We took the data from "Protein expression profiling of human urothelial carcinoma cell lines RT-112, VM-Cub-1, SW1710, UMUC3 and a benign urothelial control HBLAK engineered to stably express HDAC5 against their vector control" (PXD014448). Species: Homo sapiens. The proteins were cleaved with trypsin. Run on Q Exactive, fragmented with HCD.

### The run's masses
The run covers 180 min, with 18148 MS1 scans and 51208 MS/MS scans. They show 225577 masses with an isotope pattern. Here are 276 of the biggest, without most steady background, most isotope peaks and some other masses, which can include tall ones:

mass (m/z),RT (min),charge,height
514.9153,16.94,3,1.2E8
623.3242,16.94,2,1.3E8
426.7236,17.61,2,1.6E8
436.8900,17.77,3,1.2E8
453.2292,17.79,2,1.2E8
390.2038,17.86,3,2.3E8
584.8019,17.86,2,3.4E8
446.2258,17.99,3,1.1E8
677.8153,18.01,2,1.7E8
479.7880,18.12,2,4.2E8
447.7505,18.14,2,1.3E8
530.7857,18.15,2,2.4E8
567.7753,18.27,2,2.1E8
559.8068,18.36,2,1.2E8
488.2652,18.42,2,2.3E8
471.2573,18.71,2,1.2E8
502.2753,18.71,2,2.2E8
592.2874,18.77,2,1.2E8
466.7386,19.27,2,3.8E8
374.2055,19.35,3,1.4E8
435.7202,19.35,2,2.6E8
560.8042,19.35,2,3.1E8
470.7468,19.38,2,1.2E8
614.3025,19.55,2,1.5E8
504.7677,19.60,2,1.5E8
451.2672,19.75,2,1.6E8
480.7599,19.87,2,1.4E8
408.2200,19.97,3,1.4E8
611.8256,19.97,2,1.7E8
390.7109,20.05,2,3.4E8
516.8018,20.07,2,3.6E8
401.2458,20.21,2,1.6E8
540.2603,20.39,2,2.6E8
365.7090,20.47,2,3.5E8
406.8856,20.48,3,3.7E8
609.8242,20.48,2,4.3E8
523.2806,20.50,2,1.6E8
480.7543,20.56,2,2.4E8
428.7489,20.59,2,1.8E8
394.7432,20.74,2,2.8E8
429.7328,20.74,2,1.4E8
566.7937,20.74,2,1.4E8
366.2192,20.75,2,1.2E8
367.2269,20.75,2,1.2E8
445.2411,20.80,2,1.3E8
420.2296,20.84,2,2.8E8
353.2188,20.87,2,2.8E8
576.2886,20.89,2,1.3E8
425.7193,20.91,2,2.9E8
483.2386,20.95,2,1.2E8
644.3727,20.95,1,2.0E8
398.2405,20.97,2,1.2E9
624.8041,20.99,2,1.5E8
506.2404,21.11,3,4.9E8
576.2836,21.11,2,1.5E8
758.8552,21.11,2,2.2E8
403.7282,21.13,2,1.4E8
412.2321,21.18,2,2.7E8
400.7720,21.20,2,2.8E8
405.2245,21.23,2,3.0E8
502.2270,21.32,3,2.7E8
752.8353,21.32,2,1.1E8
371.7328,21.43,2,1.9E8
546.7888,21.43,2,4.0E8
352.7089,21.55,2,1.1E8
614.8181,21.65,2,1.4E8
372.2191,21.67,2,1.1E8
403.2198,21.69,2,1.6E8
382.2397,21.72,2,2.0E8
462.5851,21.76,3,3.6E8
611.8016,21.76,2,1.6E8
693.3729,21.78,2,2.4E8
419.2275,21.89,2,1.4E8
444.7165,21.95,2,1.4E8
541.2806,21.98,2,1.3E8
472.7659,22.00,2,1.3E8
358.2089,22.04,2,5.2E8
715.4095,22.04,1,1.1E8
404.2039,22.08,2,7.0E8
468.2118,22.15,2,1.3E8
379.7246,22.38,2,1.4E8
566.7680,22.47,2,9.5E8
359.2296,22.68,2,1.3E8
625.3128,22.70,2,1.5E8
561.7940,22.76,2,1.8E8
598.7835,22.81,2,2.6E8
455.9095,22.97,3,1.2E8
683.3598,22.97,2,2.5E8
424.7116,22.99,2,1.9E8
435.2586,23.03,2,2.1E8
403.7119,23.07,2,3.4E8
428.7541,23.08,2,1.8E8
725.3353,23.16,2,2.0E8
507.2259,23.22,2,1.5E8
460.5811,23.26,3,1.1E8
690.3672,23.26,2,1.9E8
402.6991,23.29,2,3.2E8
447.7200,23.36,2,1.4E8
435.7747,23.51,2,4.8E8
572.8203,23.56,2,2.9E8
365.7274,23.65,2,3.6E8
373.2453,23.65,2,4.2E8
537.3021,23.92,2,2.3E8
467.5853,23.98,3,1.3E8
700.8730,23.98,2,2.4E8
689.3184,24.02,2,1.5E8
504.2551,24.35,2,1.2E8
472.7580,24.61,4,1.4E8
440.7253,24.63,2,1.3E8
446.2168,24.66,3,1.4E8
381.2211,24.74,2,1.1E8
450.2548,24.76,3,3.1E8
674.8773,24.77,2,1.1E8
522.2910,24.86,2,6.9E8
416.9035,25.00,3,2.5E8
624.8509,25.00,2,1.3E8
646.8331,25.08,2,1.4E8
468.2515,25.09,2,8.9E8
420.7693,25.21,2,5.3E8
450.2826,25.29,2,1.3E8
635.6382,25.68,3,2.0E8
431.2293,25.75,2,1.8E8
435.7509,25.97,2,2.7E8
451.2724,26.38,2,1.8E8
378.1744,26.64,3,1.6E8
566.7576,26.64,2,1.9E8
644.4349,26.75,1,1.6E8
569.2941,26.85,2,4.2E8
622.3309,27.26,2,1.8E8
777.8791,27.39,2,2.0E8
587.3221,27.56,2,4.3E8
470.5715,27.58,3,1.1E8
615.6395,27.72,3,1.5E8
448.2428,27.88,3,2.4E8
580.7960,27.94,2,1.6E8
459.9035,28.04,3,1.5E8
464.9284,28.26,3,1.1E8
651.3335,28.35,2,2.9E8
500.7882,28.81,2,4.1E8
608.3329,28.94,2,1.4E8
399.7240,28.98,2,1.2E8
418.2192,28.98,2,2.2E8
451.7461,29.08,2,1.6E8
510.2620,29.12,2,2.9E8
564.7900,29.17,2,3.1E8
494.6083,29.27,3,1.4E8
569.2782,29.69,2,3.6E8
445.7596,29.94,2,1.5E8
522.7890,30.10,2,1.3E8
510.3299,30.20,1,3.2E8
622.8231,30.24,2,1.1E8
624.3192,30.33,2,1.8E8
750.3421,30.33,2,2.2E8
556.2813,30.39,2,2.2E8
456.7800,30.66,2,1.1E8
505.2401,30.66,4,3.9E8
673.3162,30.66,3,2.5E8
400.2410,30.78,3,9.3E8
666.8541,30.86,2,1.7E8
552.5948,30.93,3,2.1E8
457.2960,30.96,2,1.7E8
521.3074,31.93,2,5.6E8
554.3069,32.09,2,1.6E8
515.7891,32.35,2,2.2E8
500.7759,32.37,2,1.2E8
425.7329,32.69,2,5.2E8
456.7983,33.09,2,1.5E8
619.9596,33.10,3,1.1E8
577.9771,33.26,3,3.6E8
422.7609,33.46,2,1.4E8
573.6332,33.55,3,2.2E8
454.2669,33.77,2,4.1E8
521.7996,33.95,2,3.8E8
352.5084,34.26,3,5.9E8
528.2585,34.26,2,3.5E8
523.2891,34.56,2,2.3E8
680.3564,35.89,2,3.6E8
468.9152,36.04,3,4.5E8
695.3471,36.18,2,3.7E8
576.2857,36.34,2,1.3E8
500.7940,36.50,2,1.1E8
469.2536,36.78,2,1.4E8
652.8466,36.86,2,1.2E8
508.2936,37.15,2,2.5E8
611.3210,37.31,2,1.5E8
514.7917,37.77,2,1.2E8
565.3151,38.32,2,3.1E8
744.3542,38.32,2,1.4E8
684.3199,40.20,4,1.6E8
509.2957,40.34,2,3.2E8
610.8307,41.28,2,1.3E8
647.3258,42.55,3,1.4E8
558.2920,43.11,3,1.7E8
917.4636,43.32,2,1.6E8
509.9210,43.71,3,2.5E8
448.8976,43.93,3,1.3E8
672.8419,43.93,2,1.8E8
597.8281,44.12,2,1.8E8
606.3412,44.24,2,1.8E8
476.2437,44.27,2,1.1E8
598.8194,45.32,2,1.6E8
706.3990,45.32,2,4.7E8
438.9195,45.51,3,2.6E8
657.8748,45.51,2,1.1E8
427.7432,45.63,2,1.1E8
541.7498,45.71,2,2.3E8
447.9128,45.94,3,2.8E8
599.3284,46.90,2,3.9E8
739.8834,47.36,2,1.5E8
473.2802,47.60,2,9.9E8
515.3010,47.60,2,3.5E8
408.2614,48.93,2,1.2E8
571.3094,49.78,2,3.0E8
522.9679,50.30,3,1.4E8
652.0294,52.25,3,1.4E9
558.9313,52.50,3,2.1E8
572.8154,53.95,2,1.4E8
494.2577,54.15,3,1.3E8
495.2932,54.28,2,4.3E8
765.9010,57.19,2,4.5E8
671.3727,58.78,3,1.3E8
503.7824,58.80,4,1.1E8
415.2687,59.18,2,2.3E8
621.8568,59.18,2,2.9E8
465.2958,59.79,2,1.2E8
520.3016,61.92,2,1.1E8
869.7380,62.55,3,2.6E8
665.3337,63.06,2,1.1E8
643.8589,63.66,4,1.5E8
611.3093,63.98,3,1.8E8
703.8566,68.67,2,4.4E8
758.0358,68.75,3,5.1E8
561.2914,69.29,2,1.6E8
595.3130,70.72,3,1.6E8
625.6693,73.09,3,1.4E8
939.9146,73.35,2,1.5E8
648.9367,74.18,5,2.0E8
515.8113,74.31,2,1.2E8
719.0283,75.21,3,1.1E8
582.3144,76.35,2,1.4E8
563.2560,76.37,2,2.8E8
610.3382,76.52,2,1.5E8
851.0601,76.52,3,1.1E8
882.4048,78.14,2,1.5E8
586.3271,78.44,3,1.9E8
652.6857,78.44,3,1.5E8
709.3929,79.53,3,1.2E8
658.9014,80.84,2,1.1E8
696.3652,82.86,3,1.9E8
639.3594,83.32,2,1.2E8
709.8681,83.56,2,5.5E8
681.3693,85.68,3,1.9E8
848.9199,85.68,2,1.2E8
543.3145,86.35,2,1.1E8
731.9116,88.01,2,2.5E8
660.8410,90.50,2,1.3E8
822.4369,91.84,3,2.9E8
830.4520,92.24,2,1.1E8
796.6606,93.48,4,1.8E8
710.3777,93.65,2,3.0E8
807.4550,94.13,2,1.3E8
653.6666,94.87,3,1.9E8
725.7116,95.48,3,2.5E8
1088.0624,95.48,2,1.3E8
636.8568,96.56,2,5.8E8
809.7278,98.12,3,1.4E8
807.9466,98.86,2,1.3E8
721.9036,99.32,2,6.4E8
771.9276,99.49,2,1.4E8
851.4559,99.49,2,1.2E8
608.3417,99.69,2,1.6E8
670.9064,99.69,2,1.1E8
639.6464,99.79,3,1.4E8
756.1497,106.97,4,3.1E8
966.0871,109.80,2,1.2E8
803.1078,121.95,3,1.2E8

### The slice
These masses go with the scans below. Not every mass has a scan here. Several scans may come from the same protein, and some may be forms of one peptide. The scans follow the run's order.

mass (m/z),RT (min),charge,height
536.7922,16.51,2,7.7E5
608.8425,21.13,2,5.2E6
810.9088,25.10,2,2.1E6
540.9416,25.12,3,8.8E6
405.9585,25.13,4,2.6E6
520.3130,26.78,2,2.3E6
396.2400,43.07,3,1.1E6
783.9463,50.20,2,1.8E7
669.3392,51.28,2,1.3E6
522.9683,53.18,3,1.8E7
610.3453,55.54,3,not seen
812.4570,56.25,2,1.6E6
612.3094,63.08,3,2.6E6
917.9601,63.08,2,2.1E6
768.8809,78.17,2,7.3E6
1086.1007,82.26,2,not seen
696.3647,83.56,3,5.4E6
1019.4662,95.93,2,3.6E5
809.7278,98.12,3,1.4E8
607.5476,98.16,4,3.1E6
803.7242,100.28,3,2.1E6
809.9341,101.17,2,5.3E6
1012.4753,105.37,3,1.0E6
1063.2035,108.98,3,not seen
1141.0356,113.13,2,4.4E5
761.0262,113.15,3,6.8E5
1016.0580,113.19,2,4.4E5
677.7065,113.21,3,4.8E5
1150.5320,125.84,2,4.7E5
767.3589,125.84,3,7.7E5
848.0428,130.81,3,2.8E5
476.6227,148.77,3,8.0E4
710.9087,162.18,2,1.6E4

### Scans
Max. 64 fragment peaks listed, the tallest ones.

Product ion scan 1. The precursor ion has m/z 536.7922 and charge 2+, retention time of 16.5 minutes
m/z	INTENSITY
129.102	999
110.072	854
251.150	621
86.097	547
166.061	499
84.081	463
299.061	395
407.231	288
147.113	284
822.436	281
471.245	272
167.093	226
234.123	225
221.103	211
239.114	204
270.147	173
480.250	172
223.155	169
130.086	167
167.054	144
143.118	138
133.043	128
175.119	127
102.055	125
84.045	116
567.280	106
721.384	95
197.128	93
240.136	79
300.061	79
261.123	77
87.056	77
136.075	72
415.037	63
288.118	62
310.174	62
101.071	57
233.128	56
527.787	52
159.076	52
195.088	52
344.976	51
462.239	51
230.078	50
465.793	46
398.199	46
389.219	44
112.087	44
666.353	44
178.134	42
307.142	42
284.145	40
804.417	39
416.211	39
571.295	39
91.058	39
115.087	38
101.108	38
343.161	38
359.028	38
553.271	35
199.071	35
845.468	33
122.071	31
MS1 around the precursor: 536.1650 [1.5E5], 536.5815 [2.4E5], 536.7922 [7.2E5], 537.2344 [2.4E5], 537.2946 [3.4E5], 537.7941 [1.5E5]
Potential peptides: no confident match

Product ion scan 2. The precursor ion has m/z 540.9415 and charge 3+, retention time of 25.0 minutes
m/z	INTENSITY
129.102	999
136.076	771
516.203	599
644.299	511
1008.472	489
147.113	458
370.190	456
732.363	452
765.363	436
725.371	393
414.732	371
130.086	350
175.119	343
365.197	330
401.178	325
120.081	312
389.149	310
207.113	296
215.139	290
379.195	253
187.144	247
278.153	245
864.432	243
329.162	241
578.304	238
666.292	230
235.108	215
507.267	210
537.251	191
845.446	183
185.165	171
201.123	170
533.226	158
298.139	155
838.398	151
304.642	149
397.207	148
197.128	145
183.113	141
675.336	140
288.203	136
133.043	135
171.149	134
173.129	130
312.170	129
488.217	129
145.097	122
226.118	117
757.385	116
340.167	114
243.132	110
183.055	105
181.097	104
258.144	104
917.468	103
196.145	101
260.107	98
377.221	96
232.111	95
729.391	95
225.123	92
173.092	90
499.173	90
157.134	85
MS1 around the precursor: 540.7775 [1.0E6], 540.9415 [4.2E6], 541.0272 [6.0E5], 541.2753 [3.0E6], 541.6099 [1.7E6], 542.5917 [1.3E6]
Potential peptides:
1) REDDKLVVEC[Carbamidomethyl]VMK (prob. 0.99)
Peak assignments: 129.102 = y1-H2O; 130.086 = y1-NH3; 133.043 = Imm-C(cam); 147.113 = y1; 278.153 = y2; 370.190 = b6-H2O 2+; 377.221 = y3; 379.195 = b6 2+; 389.149 = VEC[Carbamidomethyl] internal; 401.178 = b3; 488.217 = VVEC[Carbamidomethyl] internal; 499.173 = b4-NH3; 516.203 = b4; 537.251 = y4; 644.299 = b5; 666.292 = y5; 729.391 = a6; 757.385 = b6; 765.363 = y6; 864.432 = y7

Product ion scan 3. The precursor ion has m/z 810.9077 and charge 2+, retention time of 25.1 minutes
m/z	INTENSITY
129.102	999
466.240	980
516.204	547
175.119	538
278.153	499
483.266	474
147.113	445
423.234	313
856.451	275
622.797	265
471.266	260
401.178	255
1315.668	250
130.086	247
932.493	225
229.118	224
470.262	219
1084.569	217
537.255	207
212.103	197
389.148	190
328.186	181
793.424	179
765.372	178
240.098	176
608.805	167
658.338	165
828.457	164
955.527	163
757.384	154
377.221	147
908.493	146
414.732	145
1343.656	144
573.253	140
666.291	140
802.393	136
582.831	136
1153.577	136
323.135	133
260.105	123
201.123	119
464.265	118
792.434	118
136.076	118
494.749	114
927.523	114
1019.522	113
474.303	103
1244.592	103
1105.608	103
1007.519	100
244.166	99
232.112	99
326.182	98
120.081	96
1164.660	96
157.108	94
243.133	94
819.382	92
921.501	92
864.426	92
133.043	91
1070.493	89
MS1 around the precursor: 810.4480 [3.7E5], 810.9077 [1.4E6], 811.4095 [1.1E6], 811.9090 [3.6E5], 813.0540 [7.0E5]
Same neutral mass as scan 2, at another charge and at about the same time. Shared peaks include that scan's b6, y1, y2, y3, y4, y5, y6 and y7.
Potential peptides:
1) REDDKLVVEC[Carbamidomethyl]VMK (prob. 0.99)
Peak assignments: 129.102 = y1-H2O; 130.086 = y1-NH3; 133.043 = Imm-C(cam); 147.113 = y1; 278.153 = y2; 328.186 = VVE internal; 377.221 = y3; 389.148 = VEC[Carbamidomethyl] internal; 401.178 = b3; 516.204 = b4; 537.255 = y4; 622.797 = b10 2+; 666.291 = y5; 757.384 = b6; 765.372 = y6; 802.393 = prec-NH3 2+; 828.457 = a7; 856.451 = b7; 864.426 = y7; 927.523 = a8; 955.527 = b8; 1084.569 = b9; 1105.608 = y9; 1244.592 = b10; 1315.668 = a11; 1343.656 = b11

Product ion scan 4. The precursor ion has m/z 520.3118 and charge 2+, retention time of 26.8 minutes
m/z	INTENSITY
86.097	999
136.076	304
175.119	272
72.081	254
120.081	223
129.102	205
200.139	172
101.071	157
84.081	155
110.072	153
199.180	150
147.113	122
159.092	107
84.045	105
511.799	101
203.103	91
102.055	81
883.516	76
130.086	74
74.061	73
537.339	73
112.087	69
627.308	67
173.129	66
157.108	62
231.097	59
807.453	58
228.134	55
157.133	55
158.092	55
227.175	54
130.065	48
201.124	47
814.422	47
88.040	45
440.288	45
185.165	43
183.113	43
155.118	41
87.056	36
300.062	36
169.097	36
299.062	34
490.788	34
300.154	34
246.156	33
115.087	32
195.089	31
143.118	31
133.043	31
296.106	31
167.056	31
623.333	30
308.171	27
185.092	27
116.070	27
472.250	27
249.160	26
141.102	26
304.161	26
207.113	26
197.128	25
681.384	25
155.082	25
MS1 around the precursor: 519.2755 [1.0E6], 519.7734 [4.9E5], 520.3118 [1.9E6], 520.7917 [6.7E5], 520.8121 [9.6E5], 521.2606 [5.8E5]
Potential peptides:
1) RPALGWLAR (prob. 0.98)
Peak assignments: 86.097 = Imm-L/I; 112.087 = Imm-R-NH3; 157.108 = y1-H2O; 158.092 = y1-NH3; 159.092 = Imm-W; 175.119 = y1; 246.156 = y2; 308.171 = b3-NH3; 511.799 = prec-NH3 2+; 681.384 = b6; 883.516 = y8

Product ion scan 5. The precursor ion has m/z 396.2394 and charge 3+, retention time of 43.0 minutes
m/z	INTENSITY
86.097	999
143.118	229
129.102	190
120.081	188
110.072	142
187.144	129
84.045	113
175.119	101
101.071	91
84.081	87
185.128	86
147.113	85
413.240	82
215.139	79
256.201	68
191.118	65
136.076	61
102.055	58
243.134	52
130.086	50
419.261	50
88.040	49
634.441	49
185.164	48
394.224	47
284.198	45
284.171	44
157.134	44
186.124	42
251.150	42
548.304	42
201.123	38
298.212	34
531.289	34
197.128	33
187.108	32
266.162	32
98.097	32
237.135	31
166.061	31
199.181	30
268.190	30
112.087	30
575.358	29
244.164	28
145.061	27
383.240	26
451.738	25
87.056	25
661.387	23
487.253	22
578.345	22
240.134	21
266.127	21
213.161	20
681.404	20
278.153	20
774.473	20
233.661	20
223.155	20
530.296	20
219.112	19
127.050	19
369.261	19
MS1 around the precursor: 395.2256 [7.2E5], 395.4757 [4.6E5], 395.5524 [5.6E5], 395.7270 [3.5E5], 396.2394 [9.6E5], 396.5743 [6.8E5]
Potential peptides:
1) IPPGIPPGVPSR (prob. 0.35)
Peak assignments: 86.097 = Imm-L/I; 112.087 = Imm-R-NH3; 175.119 = y1; 575.358 = b6

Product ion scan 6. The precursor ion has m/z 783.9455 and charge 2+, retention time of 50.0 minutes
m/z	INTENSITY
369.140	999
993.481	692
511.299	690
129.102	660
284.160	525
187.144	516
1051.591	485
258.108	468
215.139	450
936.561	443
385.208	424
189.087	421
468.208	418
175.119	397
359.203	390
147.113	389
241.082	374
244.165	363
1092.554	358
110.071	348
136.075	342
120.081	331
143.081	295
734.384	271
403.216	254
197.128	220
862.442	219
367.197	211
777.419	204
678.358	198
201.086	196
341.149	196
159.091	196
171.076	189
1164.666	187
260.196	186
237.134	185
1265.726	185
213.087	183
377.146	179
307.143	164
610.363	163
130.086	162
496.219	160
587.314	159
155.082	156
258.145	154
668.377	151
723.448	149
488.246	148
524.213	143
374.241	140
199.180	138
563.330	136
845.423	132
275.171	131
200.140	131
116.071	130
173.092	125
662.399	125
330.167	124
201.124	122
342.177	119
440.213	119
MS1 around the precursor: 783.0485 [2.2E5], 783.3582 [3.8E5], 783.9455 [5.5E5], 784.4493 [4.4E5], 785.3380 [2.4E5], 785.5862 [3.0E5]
Potential peptides:
1) STITLDGGVLVHVQK (prob. 0.99)
Peak assignments: 110.071 = Imm-H; 129.102 = y1-H2O; 130.086 = y1-NH3; 147.113 = y1; 171.076 = b2-H2O; 189.087 = b2; 258.145 = y2-NH3; 275.171 = y2; 284.160 = b3-H2O; 330.167 = TLD internal; 374.241 = y3; 385.208 = b4-H2O; 403.216 = b4; 511.299 = y4; 610.363 = y5; 723.448 = y6; 936.561 = y9; 1051.591 = y10; 1164.666 = y11; 1265.726 = y12

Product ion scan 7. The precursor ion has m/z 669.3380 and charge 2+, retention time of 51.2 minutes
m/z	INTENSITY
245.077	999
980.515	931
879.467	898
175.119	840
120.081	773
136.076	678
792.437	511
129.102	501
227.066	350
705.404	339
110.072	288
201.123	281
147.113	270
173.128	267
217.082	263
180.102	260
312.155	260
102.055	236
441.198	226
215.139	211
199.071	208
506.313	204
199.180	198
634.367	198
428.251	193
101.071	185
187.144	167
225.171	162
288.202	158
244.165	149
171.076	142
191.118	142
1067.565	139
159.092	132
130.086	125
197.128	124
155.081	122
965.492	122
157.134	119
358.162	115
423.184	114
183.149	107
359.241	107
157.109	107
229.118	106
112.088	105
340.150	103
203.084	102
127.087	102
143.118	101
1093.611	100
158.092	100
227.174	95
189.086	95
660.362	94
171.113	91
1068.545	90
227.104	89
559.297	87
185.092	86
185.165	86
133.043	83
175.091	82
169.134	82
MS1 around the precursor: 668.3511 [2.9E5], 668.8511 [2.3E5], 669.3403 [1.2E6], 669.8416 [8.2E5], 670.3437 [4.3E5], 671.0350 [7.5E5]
Potential peptides:
1) EDITSSAQFALR (prob. 0.99)
Peak assignments: 101.071 = Imm-Q; 102.055 = a1; 112.088 = Imm-R-NH3; 120.081 = Imm-F; 157.109 = y1-H2O; 158.092 = y1-NH3; 171.076 = TS-H2O internal; 175.119 = y1; 187.144 = IT-CO internal; 189.086 = TS internal; 197.128 = IT-H2O internal; 201.123 = DI-CO internal; 215.139 = IT internal; 217.082 = a2; 227.066 = b2-H2O; 229.118 = DI internal; 245.077 = b2; 288.202 = y2; 340.150 = b3-H2O; 358.162 = b3; 359.241 = y3; 441.198 = b4-H2O; 506.313 = y4; 634.367 = y5; 705.404 = y6; 792.437 = y7; 879.467 = y8; 980.515 = y9

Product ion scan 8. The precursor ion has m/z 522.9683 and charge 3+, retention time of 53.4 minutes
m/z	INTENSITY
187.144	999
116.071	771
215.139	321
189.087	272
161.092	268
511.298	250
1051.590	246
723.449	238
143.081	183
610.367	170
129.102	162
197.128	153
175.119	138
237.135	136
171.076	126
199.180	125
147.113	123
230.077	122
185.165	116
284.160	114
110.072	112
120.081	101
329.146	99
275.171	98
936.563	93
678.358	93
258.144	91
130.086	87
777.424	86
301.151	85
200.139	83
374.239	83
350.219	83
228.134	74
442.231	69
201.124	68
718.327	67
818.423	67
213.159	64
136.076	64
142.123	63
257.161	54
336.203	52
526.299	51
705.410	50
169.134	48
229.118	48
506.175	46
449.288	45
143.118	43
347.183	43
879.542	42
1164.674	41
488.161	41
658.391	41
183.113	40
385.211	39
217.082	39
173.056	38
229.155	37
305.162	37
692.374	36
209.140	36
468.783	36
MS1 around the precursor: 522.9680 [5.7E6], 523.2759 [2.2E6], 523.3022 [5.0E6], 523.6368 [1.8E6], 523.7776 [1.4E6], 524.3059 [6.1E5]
Same neutral mass as scan 6, at another charge, but 3 min later. The peaks in common include that scan's y2, y3, y4, y5, y6, y9, y10 and y11.
Potential peptides:
1) STITLDGGVLVHVQK (prob. 0.99)
Peak assignments: 110.072 = Imm-H; 129.102 = y1-H2O; 130.086 = y1-NH3; 147.113 = y1; 161.092 = a2; 171.076 = b2-H2O; 189.087 = b2; 230.077 = DGG internal; 257.161 = y2-H2O; 258.144 = y2-NH3; 275.171 = y2; 284.160 = b3-H2O; 329.146 = DGGV internal; 336.203 = VHV internal; 350.219 = LVH internal; 374.239 = y3; 385.211 = b4-H2O; 449.288 = VLVH internal; 468.783 = y9 2+; 511.298 = y4; 526.299 = y10 2+; 610.367 = y5; 723.449 = y6; 879.542 = y8; 936.563 = y9; 1051.590 = y10; 1164.674 = y11

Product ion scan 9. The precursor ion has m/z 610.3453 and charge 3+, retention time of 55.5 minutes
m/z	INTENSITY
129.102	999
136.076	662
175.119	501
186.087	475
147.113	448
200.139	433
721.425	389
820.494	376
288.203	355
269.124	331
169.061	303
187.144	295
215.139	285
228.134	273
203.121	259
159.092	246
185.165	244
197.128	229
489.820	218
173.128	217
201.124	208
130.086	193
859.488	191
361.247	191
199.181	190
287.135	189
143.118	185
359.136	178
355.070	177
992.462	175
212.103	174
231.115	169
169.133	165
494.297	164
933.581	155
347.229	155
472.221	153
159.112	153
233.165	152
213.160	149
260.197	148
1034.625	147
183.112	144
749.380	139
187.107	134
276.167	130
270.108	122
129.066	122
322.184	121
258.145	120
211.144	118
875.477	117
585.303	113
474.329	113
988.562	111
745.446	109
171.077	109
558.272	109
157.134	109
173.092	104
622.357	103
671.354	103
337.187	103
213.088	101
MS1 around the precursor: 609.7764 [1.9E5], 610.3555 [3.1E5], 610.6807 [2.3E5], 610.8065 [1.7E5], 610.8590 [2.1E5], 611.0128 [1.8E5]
Potential peptides:
1) AKPNM[Oxidation]IISVNGDVITIK (prob. 0.98)
Peak assignments: 129.102 = y1-H2O; 130.086 = y1-NH3; 147.113 = y1; 183.112 = b2-NH3; 200.139 = b2; 260.197 = y2; 361.247 = y3; 474.329 = y4; 558.272 = b5; 671.354 = b6; 745.446 = y7; 859.488 = y8

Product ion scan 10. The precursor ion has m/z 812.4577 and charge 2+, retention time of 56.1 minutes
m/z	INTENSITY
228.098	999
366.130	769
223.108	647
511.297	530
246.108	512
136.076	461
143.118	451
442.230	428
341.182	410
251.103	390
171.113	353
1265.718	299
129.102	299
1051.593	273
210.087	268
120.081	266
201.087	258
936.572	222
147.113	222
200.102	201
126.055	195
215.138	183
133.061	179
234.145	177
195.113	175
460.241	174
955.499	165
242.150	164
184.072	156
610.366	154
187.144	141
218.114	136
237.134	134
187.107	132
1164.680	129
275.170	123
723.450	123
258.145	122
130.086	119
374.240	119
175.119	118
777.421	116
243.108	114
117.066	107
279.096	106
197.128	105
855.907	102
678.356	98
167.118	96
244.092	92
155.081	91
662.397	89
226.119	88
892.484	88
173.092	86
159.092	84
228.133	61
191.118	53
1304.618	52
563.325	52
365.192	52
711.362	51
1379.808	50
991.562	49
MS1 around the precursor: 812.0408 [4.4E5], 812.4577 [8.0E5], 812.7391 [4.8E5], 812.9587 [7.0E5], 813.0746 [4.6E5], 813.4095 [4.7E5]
Relative to scan 8, this peptide measures about 57.02 Da heavier. Recurring here: that scan's y2, y3, y4, y5, y6, y9, y10 and y11. Shifted by that mass: that scan's b2 to 246.108.
Potential peptides:
1) [Carbamidomethyl]-STITLDGGVLVHVQK (prob. 0.70)
Peak assignments: 117.066 = a1; 129.102 = y1-H2O; 130.086 = y1-NH3; 147.113 = y1; 218.114 = a2; 228.098 = b2-H2O; 246.108 = b2; 258.145 = y2-NH3; 275.170 = y2; 341.182 = b3-H2O; 365.192 = HVQ internal; 374.240 = y3; 442.230 = b4-H2O; 460.241 = b4; 511.297 = y4; 610.366 = y5; 723.450 = y6; 936.572 = y9; 1051.593 = y10; 1164.680 = y11; 1265.718 = y12

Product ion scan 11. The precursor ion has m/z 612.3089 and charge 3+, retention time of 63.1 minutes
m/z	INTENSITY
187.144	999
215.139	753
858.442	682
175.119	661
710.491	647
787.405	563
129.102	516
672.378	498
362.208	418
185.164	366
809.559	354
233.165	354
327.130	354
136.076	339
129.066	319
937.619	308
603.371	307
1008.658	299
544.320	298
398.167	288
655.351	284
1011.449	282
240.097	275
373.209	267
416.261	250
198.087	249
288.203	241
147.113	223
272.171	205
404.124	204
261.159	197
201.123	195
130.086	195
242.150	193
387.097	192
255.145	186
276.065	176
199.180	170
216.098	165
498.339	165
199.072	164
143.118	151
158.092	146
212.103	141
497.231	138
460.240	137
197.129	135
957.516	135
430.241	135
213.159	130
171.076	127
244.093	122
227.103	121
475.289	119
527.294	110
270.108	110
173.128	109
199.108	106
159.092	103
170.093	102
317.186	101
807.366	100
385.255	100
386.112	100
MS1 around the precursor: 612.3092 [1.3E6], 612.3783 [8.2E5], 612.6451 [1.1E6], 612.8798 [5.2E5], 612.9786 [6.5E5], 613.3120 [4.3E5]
Potential peptides:
1) TLFIQC[Carbamidomethyl]DVADQQQLR (prob. 0.99)
Peak assignments: 158.092 = y1-NH3; 175.119 = y1; 187.144 = a2; 197.129 = b2-H2O; 215.139 = b2; 288.203 = y2; 362.208 = b3; 404.124 = QC[Carbamidomethyl]D internal; 416.261 = y3; 475.289 = b4; 527.294 = y4-NH3; 544.320 = y4; 655.351 = y5-NH3; 672.378 = y5; 787.405 = y6; 858.442 = y7; 957.516 = y8

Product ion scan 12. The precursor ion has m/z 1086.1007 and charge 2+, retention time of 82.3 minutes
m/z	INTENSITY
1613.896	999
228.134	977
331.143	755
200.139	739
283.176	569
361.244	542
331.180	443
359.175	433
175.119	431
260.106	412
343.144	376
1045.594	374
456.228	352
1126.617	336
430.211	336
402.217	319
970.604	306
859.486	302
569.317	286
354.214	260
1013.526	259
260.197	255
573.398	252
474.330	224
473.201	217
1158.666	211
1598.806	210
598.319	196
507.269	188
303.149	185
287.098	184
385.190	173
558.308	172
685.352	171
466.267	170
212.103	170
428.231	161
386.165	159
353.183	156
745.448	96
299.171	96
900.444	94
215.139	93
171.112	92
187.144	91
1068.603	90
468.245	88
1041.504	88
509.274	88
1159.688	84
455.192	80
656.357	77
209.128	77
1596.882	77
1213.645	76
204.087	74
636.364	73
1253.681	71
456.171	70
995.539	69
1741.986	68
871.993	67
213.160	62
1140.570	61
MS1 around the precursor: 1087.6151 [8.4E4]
Against scan 9, the neutral mass is about 342.17 Da heavier. The peaks in common include scan 9's y2, y3, y4, y7 and y8. Moved by the same mass: that scan's b5 to 900.444 (b9 here), b6 to 1013.526 (b10 here).
Potential peptides:
1) VAGMAKPNMIISVNGDVITIK (prob. 0.99)
Peak assignments: 171.112 = b2; 187.144 = IT-CO internal; 200.139 = a3; 212.103 = PN internal; 213.160 = VI internal; 215.139 = IT internal; 228.134 = b3; 260.106 = AGM internal; 260.197 = y2; 287.098 = NGD internal; 331.143 = AGMA internal; 331.180 = a4; 343.144 = PNM internal; 359.175 = b4; 361.244 = y3; 386.165 = VNGD internal; 402.217 = a5; 428.231 = MAKP internal; 430.211 = b5; 456.228 = PNMI internal; 474.330 = y4; 507.269 = b10 2+; 558.308 = b6; 573.398 = y5; 598.319 = b12-H2O 2+; 745.448 = y7; 859.486 = y8; 900.444 = b9; 1013.526 = b10; 1045.594 = y10; 1126.617 = b11; 1158.666 = y11; 1213.645 = b12; 1596.882 = y15-NH3; 1598.806 = b16; 1613.896 = y15; 1741.986 = y16

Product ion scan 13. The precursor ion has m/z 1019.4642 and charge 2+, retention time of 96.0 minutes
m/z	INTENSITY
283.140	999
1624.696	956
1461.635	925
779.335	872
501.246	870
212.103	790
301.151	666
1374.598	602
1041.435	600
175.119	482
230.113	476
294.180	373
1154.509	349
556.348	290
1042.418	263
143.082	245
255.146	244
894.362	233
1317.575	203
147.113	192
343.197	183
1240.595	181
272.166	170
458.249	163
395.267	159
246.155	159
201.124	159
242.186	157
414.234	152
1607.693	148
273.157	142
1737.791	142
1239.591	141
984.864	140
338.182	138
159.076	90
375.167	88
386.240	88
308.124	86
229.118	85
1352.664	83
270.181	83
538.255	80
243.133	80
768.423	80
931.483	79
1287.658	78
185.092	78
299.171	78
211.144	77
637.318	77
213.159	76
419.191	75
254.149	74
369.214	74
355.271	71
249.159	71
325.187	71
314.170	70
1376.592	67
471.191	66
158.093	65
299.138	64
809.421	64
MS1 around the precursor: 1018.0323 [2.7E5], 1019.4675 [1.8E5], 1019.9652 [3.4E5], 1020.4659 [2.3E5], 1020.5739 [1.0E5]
Potential peptides:
1) AASAIYSGYIFDYDYYR (prob. 0.99)
Peak assignments: 143.082 = b2; 158.093 = y1-NH3; 159.076 = AS internal; 175.119 = y1; 212.103 = b3-H2O; 230.113 = b3; 273.157 = a4; 283.140 = b4-H2O; 301.151 = b4; 308.124 = YSG internal; 338.182 = y2; 343.197 = ASAI internal; 386.240 = a5; 414.234 = b5; 501.246 = y3; 779.335 = y5; 894.362 = y6; 1041.435 = y7; 1154.509 = y8; 1317.575 = y9; 1374.598 = y10; 1461.635 = y11; 1624.696 = y12; 1737.791 = y13

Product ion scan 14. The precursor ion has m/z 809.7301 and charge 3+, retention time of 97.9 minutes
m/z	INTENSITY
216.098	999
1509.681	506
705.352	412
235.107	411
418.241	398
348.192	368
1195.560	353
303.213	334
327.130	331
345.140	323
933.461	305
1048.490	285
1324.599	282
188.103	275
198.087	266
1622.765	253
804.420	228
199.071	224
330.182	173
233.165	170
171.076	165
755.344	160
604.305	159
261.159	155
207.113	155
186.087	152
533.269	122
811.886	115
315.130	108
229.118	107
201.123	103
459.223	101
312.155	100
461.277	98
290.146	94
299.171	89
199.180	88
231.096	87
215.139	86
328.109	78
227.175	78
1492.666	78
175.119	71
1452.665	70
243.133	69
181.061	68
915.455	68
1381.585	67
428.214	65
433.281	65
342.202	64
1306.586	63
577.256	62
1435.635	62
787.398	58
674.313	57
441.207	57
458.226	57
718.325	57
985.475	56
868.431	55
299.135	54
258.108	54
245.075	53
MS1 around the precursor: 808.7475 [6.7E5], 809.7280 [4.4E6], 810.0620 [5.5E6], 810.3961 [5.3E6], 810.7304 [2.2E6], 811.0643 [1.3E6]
Potential peptides:
1) NTEISFILGQEFDEVTADDRK (prob. 0.99)
Peak assignments: 186.087 = GQ internal; 188.103 = a2; 198.087 = b2-H2O; 199.071 = b2-NH3; 199.180 = IL-CO internal; 201.123 = IS internal; 207.113 = SF-CO internal; 215.139 = EI-CO internal; 216.098 = b2; 227.175 = IL internal; 229.118 = EV internal; 231.096 = TE internal; 233.165 = FI-CO internal; 235.107 = SF internal; 243.133 = EI internal; 245.075 = DE internal; 258.108 = QE internal; 261.159 = FI internal; 299.171 = LGQ internal; 303.213 = y2; 315.130 = GQE internal; 327.130 = b3-H2O; 330.182 = ISF-H2O internal; 345.140 = b3; 348.192 = ISF internal; 418.241 = y3; 428.214 = LGQE internal; 458.226 = b4; 461.277 = ISFI internal; 533.269 = y4; 604.305 = y5; 674.313 = b6-H2O; 705.352 = y6; 718.325 = y12-NH3 2+; 755.344 = y13 2+; 787.398 = b7-H2O; 804.420 = y7; 811.886 = y14 2+; 868.431 = y15 2+; 915.455 = y8-H2O; 933.461 = y8; 985.475 = y17 2+; 1048.490 = y9; 1195.560 = y10; 1306.586 = y11-H2O; 1324.599 = y11; 1435.635 = y12-NH3; 1452.665 = y12; 1492.666 = y13-NH3; 1509.681 = y13; 1622.765 = y14

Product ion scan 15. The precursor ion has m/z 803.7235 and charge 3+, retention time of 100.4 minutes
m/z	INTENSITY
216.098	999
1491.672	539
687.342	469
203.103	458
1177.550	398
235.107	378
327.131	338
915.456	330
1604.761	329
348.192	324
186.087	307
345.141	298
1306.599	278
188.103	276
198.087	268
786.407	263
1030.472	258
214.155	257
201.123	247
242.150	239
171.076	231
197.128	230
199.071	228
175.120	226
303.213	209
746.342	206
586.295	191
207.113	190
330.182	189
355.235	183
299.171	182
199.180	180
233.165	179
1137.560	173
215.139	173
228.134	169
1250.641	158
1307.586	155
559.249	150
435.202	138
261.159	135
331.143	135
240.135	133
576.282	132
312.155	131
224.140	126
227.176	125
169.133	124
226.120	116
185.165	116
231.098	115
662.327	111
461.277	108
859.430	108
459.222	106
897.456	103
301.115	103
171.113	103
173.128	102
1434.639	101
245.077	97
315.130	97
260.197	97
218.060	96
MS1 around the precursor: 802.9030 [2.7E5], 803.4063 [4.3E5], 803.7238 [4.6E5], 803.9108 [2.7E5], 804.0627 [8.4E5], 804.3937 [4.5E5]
Potential peptides:
1) NTEISFILGQEFDEVTAD[Dehydrated]DRK (prob. 0.45)
2) NTEISFILGQEFDEVTADD[Dehydrated]RK (prob. 0.45)
Positional isomers that this scan does not fully resolve.
Peak assignments, assuming the first: 171.113 = LG internal; 173.128 = IS-CO internal; 186.087 = GQ internal; 188.103 = a2; 198.087 = b2-H2O; 199.071 = b2-NH3; 199.180 = IL-CO internal; 201.123 = IS internal; 203.103 = TE-CO internal; 207.113 = SF-CO internal; 216.098 = b2; 227.176 = IL internal; 231.098 = TE internal; 233.165 = FI-CO internal; 235.107 = SF internal; 245.077 = DE internal; 261.159 = FI internal; 299.171 = LGQ internal; 303.213 = y2; 315.130 = GQE internal; 327.131 = b3-H2O; 330.182 = ISF-H2O internal; 345.141 = b3; 348.192 = ISF internal; 461.277 = ISFI internal; 586.295 = y5; 687.342 = y6; 746.342 = y13 2+; 786.407 = y7; 859.430 = y15 2+; 897.456 = y8-H2O; 915.456 = y8; 1030.472 = y9; 1177.550 = y10; 1306.599 = y11; 1434.639 = y12; 1491.672 = y13; 1604.761 = y14

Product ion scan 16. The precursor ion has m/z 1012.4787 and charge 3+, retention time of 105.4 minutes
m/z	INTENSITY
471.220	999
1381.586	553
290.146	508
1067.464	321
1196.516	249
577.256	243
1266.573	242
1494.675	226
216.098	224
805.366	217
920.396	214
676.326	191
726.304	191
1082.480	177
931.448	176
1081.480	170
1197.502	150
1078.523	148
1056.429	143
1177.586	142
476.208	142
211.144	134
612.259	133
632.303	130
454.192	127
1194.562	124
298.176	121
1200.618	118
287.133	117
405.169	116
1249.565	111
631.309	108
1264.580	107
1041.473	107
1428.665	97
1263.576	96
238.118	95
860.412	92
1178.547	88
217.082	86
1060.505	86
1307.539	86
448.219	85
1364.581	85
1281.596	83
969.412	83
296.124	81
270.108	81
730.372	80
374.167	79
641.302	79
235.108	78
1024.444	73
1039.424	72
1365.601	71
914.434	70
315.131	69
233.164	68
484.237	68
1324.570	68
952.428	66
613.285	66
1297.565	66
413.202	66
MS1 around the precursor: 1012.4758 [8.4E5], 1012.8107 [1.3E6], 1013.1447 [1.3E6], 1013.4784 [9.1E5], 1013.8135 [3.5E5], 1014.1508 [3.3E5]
Potential peptides:
1) SESTFK[Carbamidomethyl]NTEISFILGQEFDEVTADDR (prob. 0.50)
2) [Carbamidomethyl]-SESTFKNTEISFILGQEFDEVTADDR (prob. 0.20)
Positional isomers that this scan does not fully resolve.
Peak assignments, assuming the first: 216.098 = NT internal; 217.082 = b2; 235.108 = SF internal; 290.146 = y2; 315.131 = GQE internal; 476.208 = y4; 577.256 = y5; 632.303 = b11-H2O 2+; 641.302 = b11 2+; 676.326 = y6; 805.366 = y7; 920.396 = y8; 952.428 = b8; 1067.464 = y9; 1081.480 = b9; 1082.480 = b9 iso1; 1194.562 = b10; 1196.516 = y10; 1263.576 = b11-H2O; 1264.580 = b11-NH3; 1281.596 = b11; 1307.539 = y11-NH3; 1324.570 = y11; 1381.586 = y12; 1428.665 = b12; 1494.675 = y13

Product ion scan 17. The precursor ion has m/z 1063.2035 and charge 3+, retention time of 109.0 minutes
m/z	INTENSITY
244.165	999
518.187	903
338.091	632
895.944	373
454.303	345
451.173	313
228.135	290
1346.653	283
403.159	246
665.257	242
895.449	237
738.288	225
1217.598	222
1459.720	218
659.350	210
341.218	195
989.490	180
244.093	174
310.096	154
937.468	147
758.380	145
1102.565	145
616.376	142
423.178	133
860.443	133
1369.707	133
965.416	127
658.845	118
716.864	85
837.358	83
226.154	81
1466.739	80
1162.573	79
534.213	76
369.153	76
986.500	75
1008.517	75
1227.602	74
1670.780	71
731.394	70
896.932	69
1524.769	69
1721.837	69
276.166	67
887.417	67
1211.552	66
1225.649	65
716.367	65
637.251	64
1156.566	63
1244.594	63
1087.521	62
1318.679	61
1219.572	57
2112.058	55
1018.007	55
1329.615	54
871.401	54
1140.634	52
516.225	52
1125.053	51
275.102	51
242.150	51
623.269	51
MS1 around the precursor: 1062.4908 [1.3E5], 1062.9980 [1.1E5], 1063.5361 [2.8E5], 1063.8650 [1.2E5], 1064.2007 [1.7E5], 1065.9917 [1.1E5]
Potential peptides:
1) C[Pyro-carbamidomethyl]GHLTADVQVFPRPEPFVVDEEIDPIPK (prob. 0.40)
Peak assignments: 226.154 = y2-H2O; 244.165 = y2; 276.166 = y5-H2O 2+; 310.096 = a3; 338.091 = b3; 423.178 = a4; 451.173 = b4; 454.303 = y4; 534.213 = b5-H2O; 623.269 = b6; 738.288 = b7; 837.358 = b8; 965.416 = b9; 1211.552 = b11; 1225.649 = y21 2+; 1244.594 = b22-H2O 2+; 1318.679 = y23 2+

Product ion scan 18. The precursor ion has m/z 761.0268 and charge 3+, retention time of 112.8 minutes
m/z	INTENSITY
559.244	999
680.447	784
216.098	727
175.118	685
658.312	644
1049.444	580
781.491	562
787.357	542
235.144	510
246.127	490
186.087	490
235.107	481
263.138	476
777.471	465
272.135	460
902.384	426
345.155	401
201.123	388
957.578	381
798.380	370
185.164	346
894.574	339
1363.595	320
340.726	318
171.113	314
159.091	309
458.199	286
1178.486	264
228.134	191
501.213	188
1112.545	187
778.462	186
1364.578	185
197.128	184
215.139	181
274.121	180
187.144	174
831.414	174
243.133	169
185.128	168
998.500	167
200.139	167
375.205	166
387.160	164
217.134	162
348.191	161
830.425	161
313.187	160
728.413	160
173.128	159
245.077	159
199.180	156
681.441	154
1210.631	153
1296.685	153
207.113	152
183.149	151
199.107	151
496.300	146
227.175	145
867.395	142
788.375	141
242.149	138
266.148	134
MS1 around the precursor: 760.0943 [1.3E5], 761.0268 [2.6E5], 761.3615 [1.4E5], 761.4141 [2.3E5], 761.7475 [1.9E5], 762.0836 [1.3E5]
Relative to scan 14, this peptide measures about 146.11 Da lighter. Recurring here: scan 14's b2. Shifted by that mass: scan 14's y3 to 272.135 (y2 here), y4 to 387.160 (y3 here), y5 to 458.199 (y4 here), y6 to 559.244 (y5 here), y7 to 658.312 (y6 here).
Potential peptides:
1) NTEISFILGQEFDEVTADD[Dehydrated]R (prob. 0.90)
Peak assignments: 175.118 = y1; 216.098 = b2; 272.135 = y2; 348.191 = ISF internal; 387.160 = y3; 458.199 = y4; 559.244 = y5; 658.312 = y6; 787.357 = y7; 788.375 = b7-NH3; 902.384 = y8; 1049.444 = y9; 1178.486 = y10; 1363.595 = y12

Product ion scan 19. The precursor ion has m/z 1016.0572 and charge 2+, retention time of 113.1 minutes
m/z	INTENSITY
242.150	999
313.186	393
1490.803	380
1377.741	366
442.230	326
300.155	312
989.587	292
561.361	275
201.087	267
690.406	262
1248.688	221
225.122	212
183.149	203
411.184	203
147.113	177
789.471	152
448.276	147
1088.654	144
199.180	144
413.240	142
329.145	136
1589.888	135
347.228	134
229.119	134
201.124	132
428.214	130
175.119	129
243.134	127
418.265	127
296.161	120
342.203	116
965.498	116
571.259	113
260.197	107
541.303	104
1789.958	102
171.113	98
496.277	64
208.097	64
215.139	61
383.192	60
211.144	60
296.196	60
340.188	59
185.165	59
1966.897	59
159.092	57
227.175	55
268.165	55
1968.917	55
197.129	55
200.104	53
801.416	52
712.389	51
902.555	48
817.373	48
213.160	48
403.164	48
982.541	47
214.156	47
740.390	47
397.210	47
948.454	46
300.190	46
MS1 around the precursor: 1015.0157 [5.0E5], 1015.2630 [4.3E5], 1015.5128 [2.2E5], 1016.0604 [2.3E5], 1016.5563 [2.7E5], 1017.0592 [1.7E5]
Potential peptides:
1) LQAEVLEC[Carbamidomethyl]VSLVELTSLK (prob. 0.99)
Peak assignments: 147.113 = y1; 185.165 = VL-CO internal; 197.129 = LT-H2O internal; 200.104 = QA internal; 201.087 = AE internal; 201.124 = SL internal; 213.160 = VL internal; 214.156 = a2; 215.139 = LT internal; 225.122 = b2-NH3; 229.119 = EV internal; 242.150 = b2; 243.134 = LE internal; 260.197 = y2; 296.161 = b3-NH3; 300.155 = AEV internal; 300.190 = VSL internal; 313.186 = b3; 329.145 = QAE internal; 342.203 = EVL internal; 347.228 = y3; 403.164 = LEC[Carbamidomethyl] internal; 413.240 = AEVL internal; 428.214 = QAEV internal; 442.230 = b4; 448.276 = y4; 541.303 = b5; 561.361 = y5; 690.406 = y6; 789.471 = y7; 902.555 = y8; 989.587 = y9; 1088.654 = y10; 1248.688 = y11; 1377.741 = y12; 1490.803 = y13; 1589.888 = y14; 1789.958 = y16

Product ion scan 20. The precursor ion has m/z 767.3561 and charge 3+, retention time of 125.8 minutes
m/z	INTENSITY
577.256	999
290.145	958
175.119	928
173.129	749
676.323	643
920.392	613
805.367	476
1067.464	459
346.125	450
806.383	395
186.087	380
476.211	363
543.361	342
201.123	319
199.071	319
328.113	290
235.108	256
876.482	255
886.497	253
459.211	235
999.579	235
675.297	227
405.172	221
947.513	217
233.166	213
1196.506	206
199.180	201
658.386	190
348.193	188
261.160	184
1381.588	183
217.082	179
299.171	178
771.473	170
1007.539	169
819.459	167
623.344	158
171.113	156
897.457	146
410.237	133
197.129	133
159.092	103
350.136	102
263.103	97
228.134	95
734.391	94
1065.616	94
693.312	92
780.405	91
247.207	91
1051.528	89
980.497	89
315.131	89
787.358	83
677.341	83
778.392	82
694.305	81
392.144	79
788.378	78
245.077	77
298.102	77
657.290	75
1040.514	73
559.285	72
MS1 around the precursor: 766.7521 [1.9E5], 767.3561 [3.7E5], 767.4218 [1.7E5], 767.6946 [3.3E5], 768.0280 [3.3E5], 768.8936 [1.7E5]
Potential peptides:
1) N[Deamidated]TEISFILGQEFDEVTADDR (prob. 0.98)
Peak assignments: 171.113 = LG internal; 173.129 = IS-CO internal; 175.119 = y1; 186.087 = GQ internal; 199.071 = b2-H2O; 201.123 = IS internal; 217.082 = b2; 233.166 = FI-CO internal; 235.108 = SF internal; 245.077 = DE internal; 261.160 = FI internal; 263.103 = FD internal; 290.145 = y2; 299.171 = LGQ internal; 315.131 = GQE internal; 328.113 = b3-H2O; 346.125 = b3; 348.193 = ISF internal; 392.144 = EFD internal; 405.172 = y3; 459.211 = b4; 476.211 = y4; 577.256 = y5; 675.297 = b6-H2O; 676.323 = y6; 693.312 = b6; 787.358 = y7-H2O; 788.378 = b7-H2O; 805.367 = y7; 806.383 = b7; 920.392 = y8; 1067.464 = y9; 1196.506 = y10; 1381.588 = y12

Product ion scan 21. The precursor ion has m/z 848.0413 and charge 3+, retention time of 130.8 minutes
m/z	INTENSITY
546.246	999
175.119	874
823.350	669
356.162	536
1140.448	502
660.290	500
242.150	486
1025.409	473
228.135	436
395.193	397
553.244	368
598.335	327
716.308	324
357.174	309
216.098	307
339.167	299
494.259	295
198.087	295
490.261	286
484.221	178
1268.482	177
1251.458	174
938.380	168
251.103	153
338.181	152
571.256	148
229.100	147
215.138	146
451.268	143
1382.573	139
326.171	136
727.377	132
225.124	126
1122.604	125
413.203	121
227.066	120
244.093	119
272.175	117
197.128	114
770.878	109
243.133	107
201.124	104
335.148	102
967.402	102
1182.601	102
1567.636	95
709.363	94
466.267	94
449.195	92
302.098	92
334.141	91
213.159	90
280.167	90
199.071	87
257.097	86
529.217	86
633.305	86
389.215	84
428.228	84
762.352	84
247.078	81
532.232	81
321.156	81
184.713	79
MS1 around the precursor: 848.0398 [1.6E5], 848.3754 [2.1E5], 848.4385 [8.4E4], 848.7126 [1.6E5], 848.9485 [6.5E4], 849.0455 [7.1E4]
Potential peptides:
1) C[Pyro-carbamidomethyl]IVQSYLQWLQDSDYNPNC[Carbamidomethyl]R (prob. 0.75)
Peak assignments: 175.119 = y1; 198.087 = QS-H2O internal; 213.159 = IV internal; 216.098 = QS internal; 228.135 = VQ internal; 229.100 = a2; 242.150 = LQ internal; 244.093 = QD internal; 251.103 = SY internal; 257.097 = b2; 335.148 = y2; 356.162 = b3; 357.174 = LQD internal; 428.228 = LQW internal; 449.195 = y3; 484.221 = b4; 529.217 = y4-NH3; 546.246 = y4; 553.244 = b5-H2O; 571.256 = b5; 660.290 = y5; 716.308 = b6-H2O; 823.350 = y6; 938.380 = y7; 1025.409 = y8; 1140.448 = y9; 1251.458 = y10-NH3; 1268.482 = y10; 1567.636 = y12

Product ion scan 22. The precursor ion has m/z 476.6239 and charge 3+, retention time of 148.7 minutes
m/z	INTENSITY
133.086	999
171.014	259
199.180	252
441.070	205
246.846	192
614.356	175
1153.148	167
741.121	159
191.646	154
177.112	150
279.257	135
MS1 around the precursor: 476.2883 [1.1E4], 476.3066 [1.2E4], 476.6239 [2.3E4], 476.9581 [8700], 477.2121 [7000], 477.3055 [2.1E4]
Potential peptides:
1) KAPFQNKQLKPK with an M+1 precursor (prob. 0.60)
Peak assignments: 614.356 = y10 2+

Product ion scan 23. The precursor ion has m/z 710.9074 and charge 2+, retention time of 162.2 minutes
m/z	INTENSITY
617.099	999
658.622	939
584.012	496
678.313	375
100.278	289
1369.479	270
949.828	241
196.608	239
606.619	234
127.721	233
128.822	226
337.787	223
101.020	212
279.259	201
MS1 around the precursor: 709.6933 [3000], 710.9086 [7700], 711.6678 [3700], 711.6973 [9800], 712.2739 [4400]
Potential peptides: unassigned

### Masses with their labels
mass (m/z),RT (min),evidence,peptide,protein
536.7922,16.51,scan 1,no label,-
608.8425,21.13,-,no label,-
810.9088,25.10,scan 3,REDDKLVVEC[Carbamidomethyl]VMK,FABP4
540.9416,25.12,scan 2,REDDKLVVEC[Carbamidomethyl]VMK,FABP4
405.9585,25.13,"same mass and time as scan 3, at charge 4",REDDKLVVEC[Carbamidomethyl]VMK,FABP4
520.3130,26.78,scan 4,RPALGWLAR,ZFPL1
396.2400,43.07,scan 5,IPPGIPPGVPSR (only a guess),"DNM2, if the peptide is right"
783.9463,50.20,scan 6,STITLDGGVLVHVQK,FABP4
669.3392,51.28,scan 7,EDITSSAQFALR,ZFR
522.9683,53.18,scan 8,STITLDGGVLVHVQK,FABP4
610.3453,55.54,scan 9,AKPNM[Oxidation]IISVNGDVITIK,FABP4
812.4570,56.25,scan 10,[Carbamidomethyl]-STITLDGGVLVHVQK (uncertain),"FABP4, if the peptide is right"
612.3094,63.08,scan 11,TLFIQC[Carbamidomethyl]DVADQQQLR,HPGD
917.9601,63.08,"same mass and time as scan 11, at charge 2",TLFIQC[Carbamidomethyl]DVADQQQLR,HPGD
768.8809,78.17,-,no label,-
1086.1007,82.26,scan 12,VAGMAKPNMIISVNGDVITIK,FABP4
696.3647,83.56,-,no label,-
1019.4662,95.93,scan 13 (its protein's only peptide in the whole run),AASAIYSGYIFDYDYYR,RALY (rests on one peptide)
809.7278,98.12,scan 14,NTEISFILGQEFDEVTADDRK,FABP4
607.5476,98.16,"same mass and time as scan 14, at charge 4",NTEISFILGQEFDEVTADDRK,FABP4
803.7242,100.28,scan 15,NTEISFILGQEFDEVTAD[Dehydrated]DRK (site uncertain),FABP4
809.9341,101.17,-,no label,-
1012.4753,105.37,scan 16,SESTFK[Carbamidomethyl]NTEISFILGQEFDEVTADDR (uncertain),"FABP4, if the peptide is right"
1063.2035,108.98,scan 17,C[Pyro-carbamidomethyl]GHLTADVQVFPRPEPFVVDEEIDPIPK (only a guess),"INTS14, if the peptide is right"
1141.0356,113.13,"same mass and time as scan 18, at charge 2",NTEISFILGQEFDEVTADD[Dehydrated]R,FABP4
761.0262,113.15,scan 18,NTEISFILGQEFDEVTADD[Dehydrated]R,FABP4
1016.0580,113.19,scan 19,LQAEVLEC[Carbamidomethyl]VSLVELTSLK,APRT
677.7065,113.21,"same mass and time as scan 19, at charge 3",LQAEVLEC[Carbamidomethyl]VSLVELTSLK,APRT
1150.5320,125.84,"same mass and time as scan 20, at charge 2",N[Deamidated]TEISFILGQEFDEVTADDR,FABP4
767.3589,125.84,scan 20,N[Deamidated]TEISFILGQEFDEVTADDR,FABP4
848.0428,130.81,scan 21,C[Pyro-carbamidomethyl]IVQSYLQWLQDSDYNPNC[Carbamidomethyl]R (uncertain),"ZFPL1, if the peptide is right"
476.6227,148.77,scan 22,KAPFQNKQLKPK with an M+1 precursor (uncertain),"ZFR, if the peptide is right"
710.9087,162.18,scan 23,no label,-

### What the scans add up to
- Scans 2, 3, 6, 8, 9, 12, 14, 15, 18 and 20: 6 peptides of Fatty acid-binding protein, adipocyte (FABP4, P15090). These scans cover residues 33-53, 60-80, 83-97 and 109-121 of its 132 residues. Scans 10 and 16 may belong here too.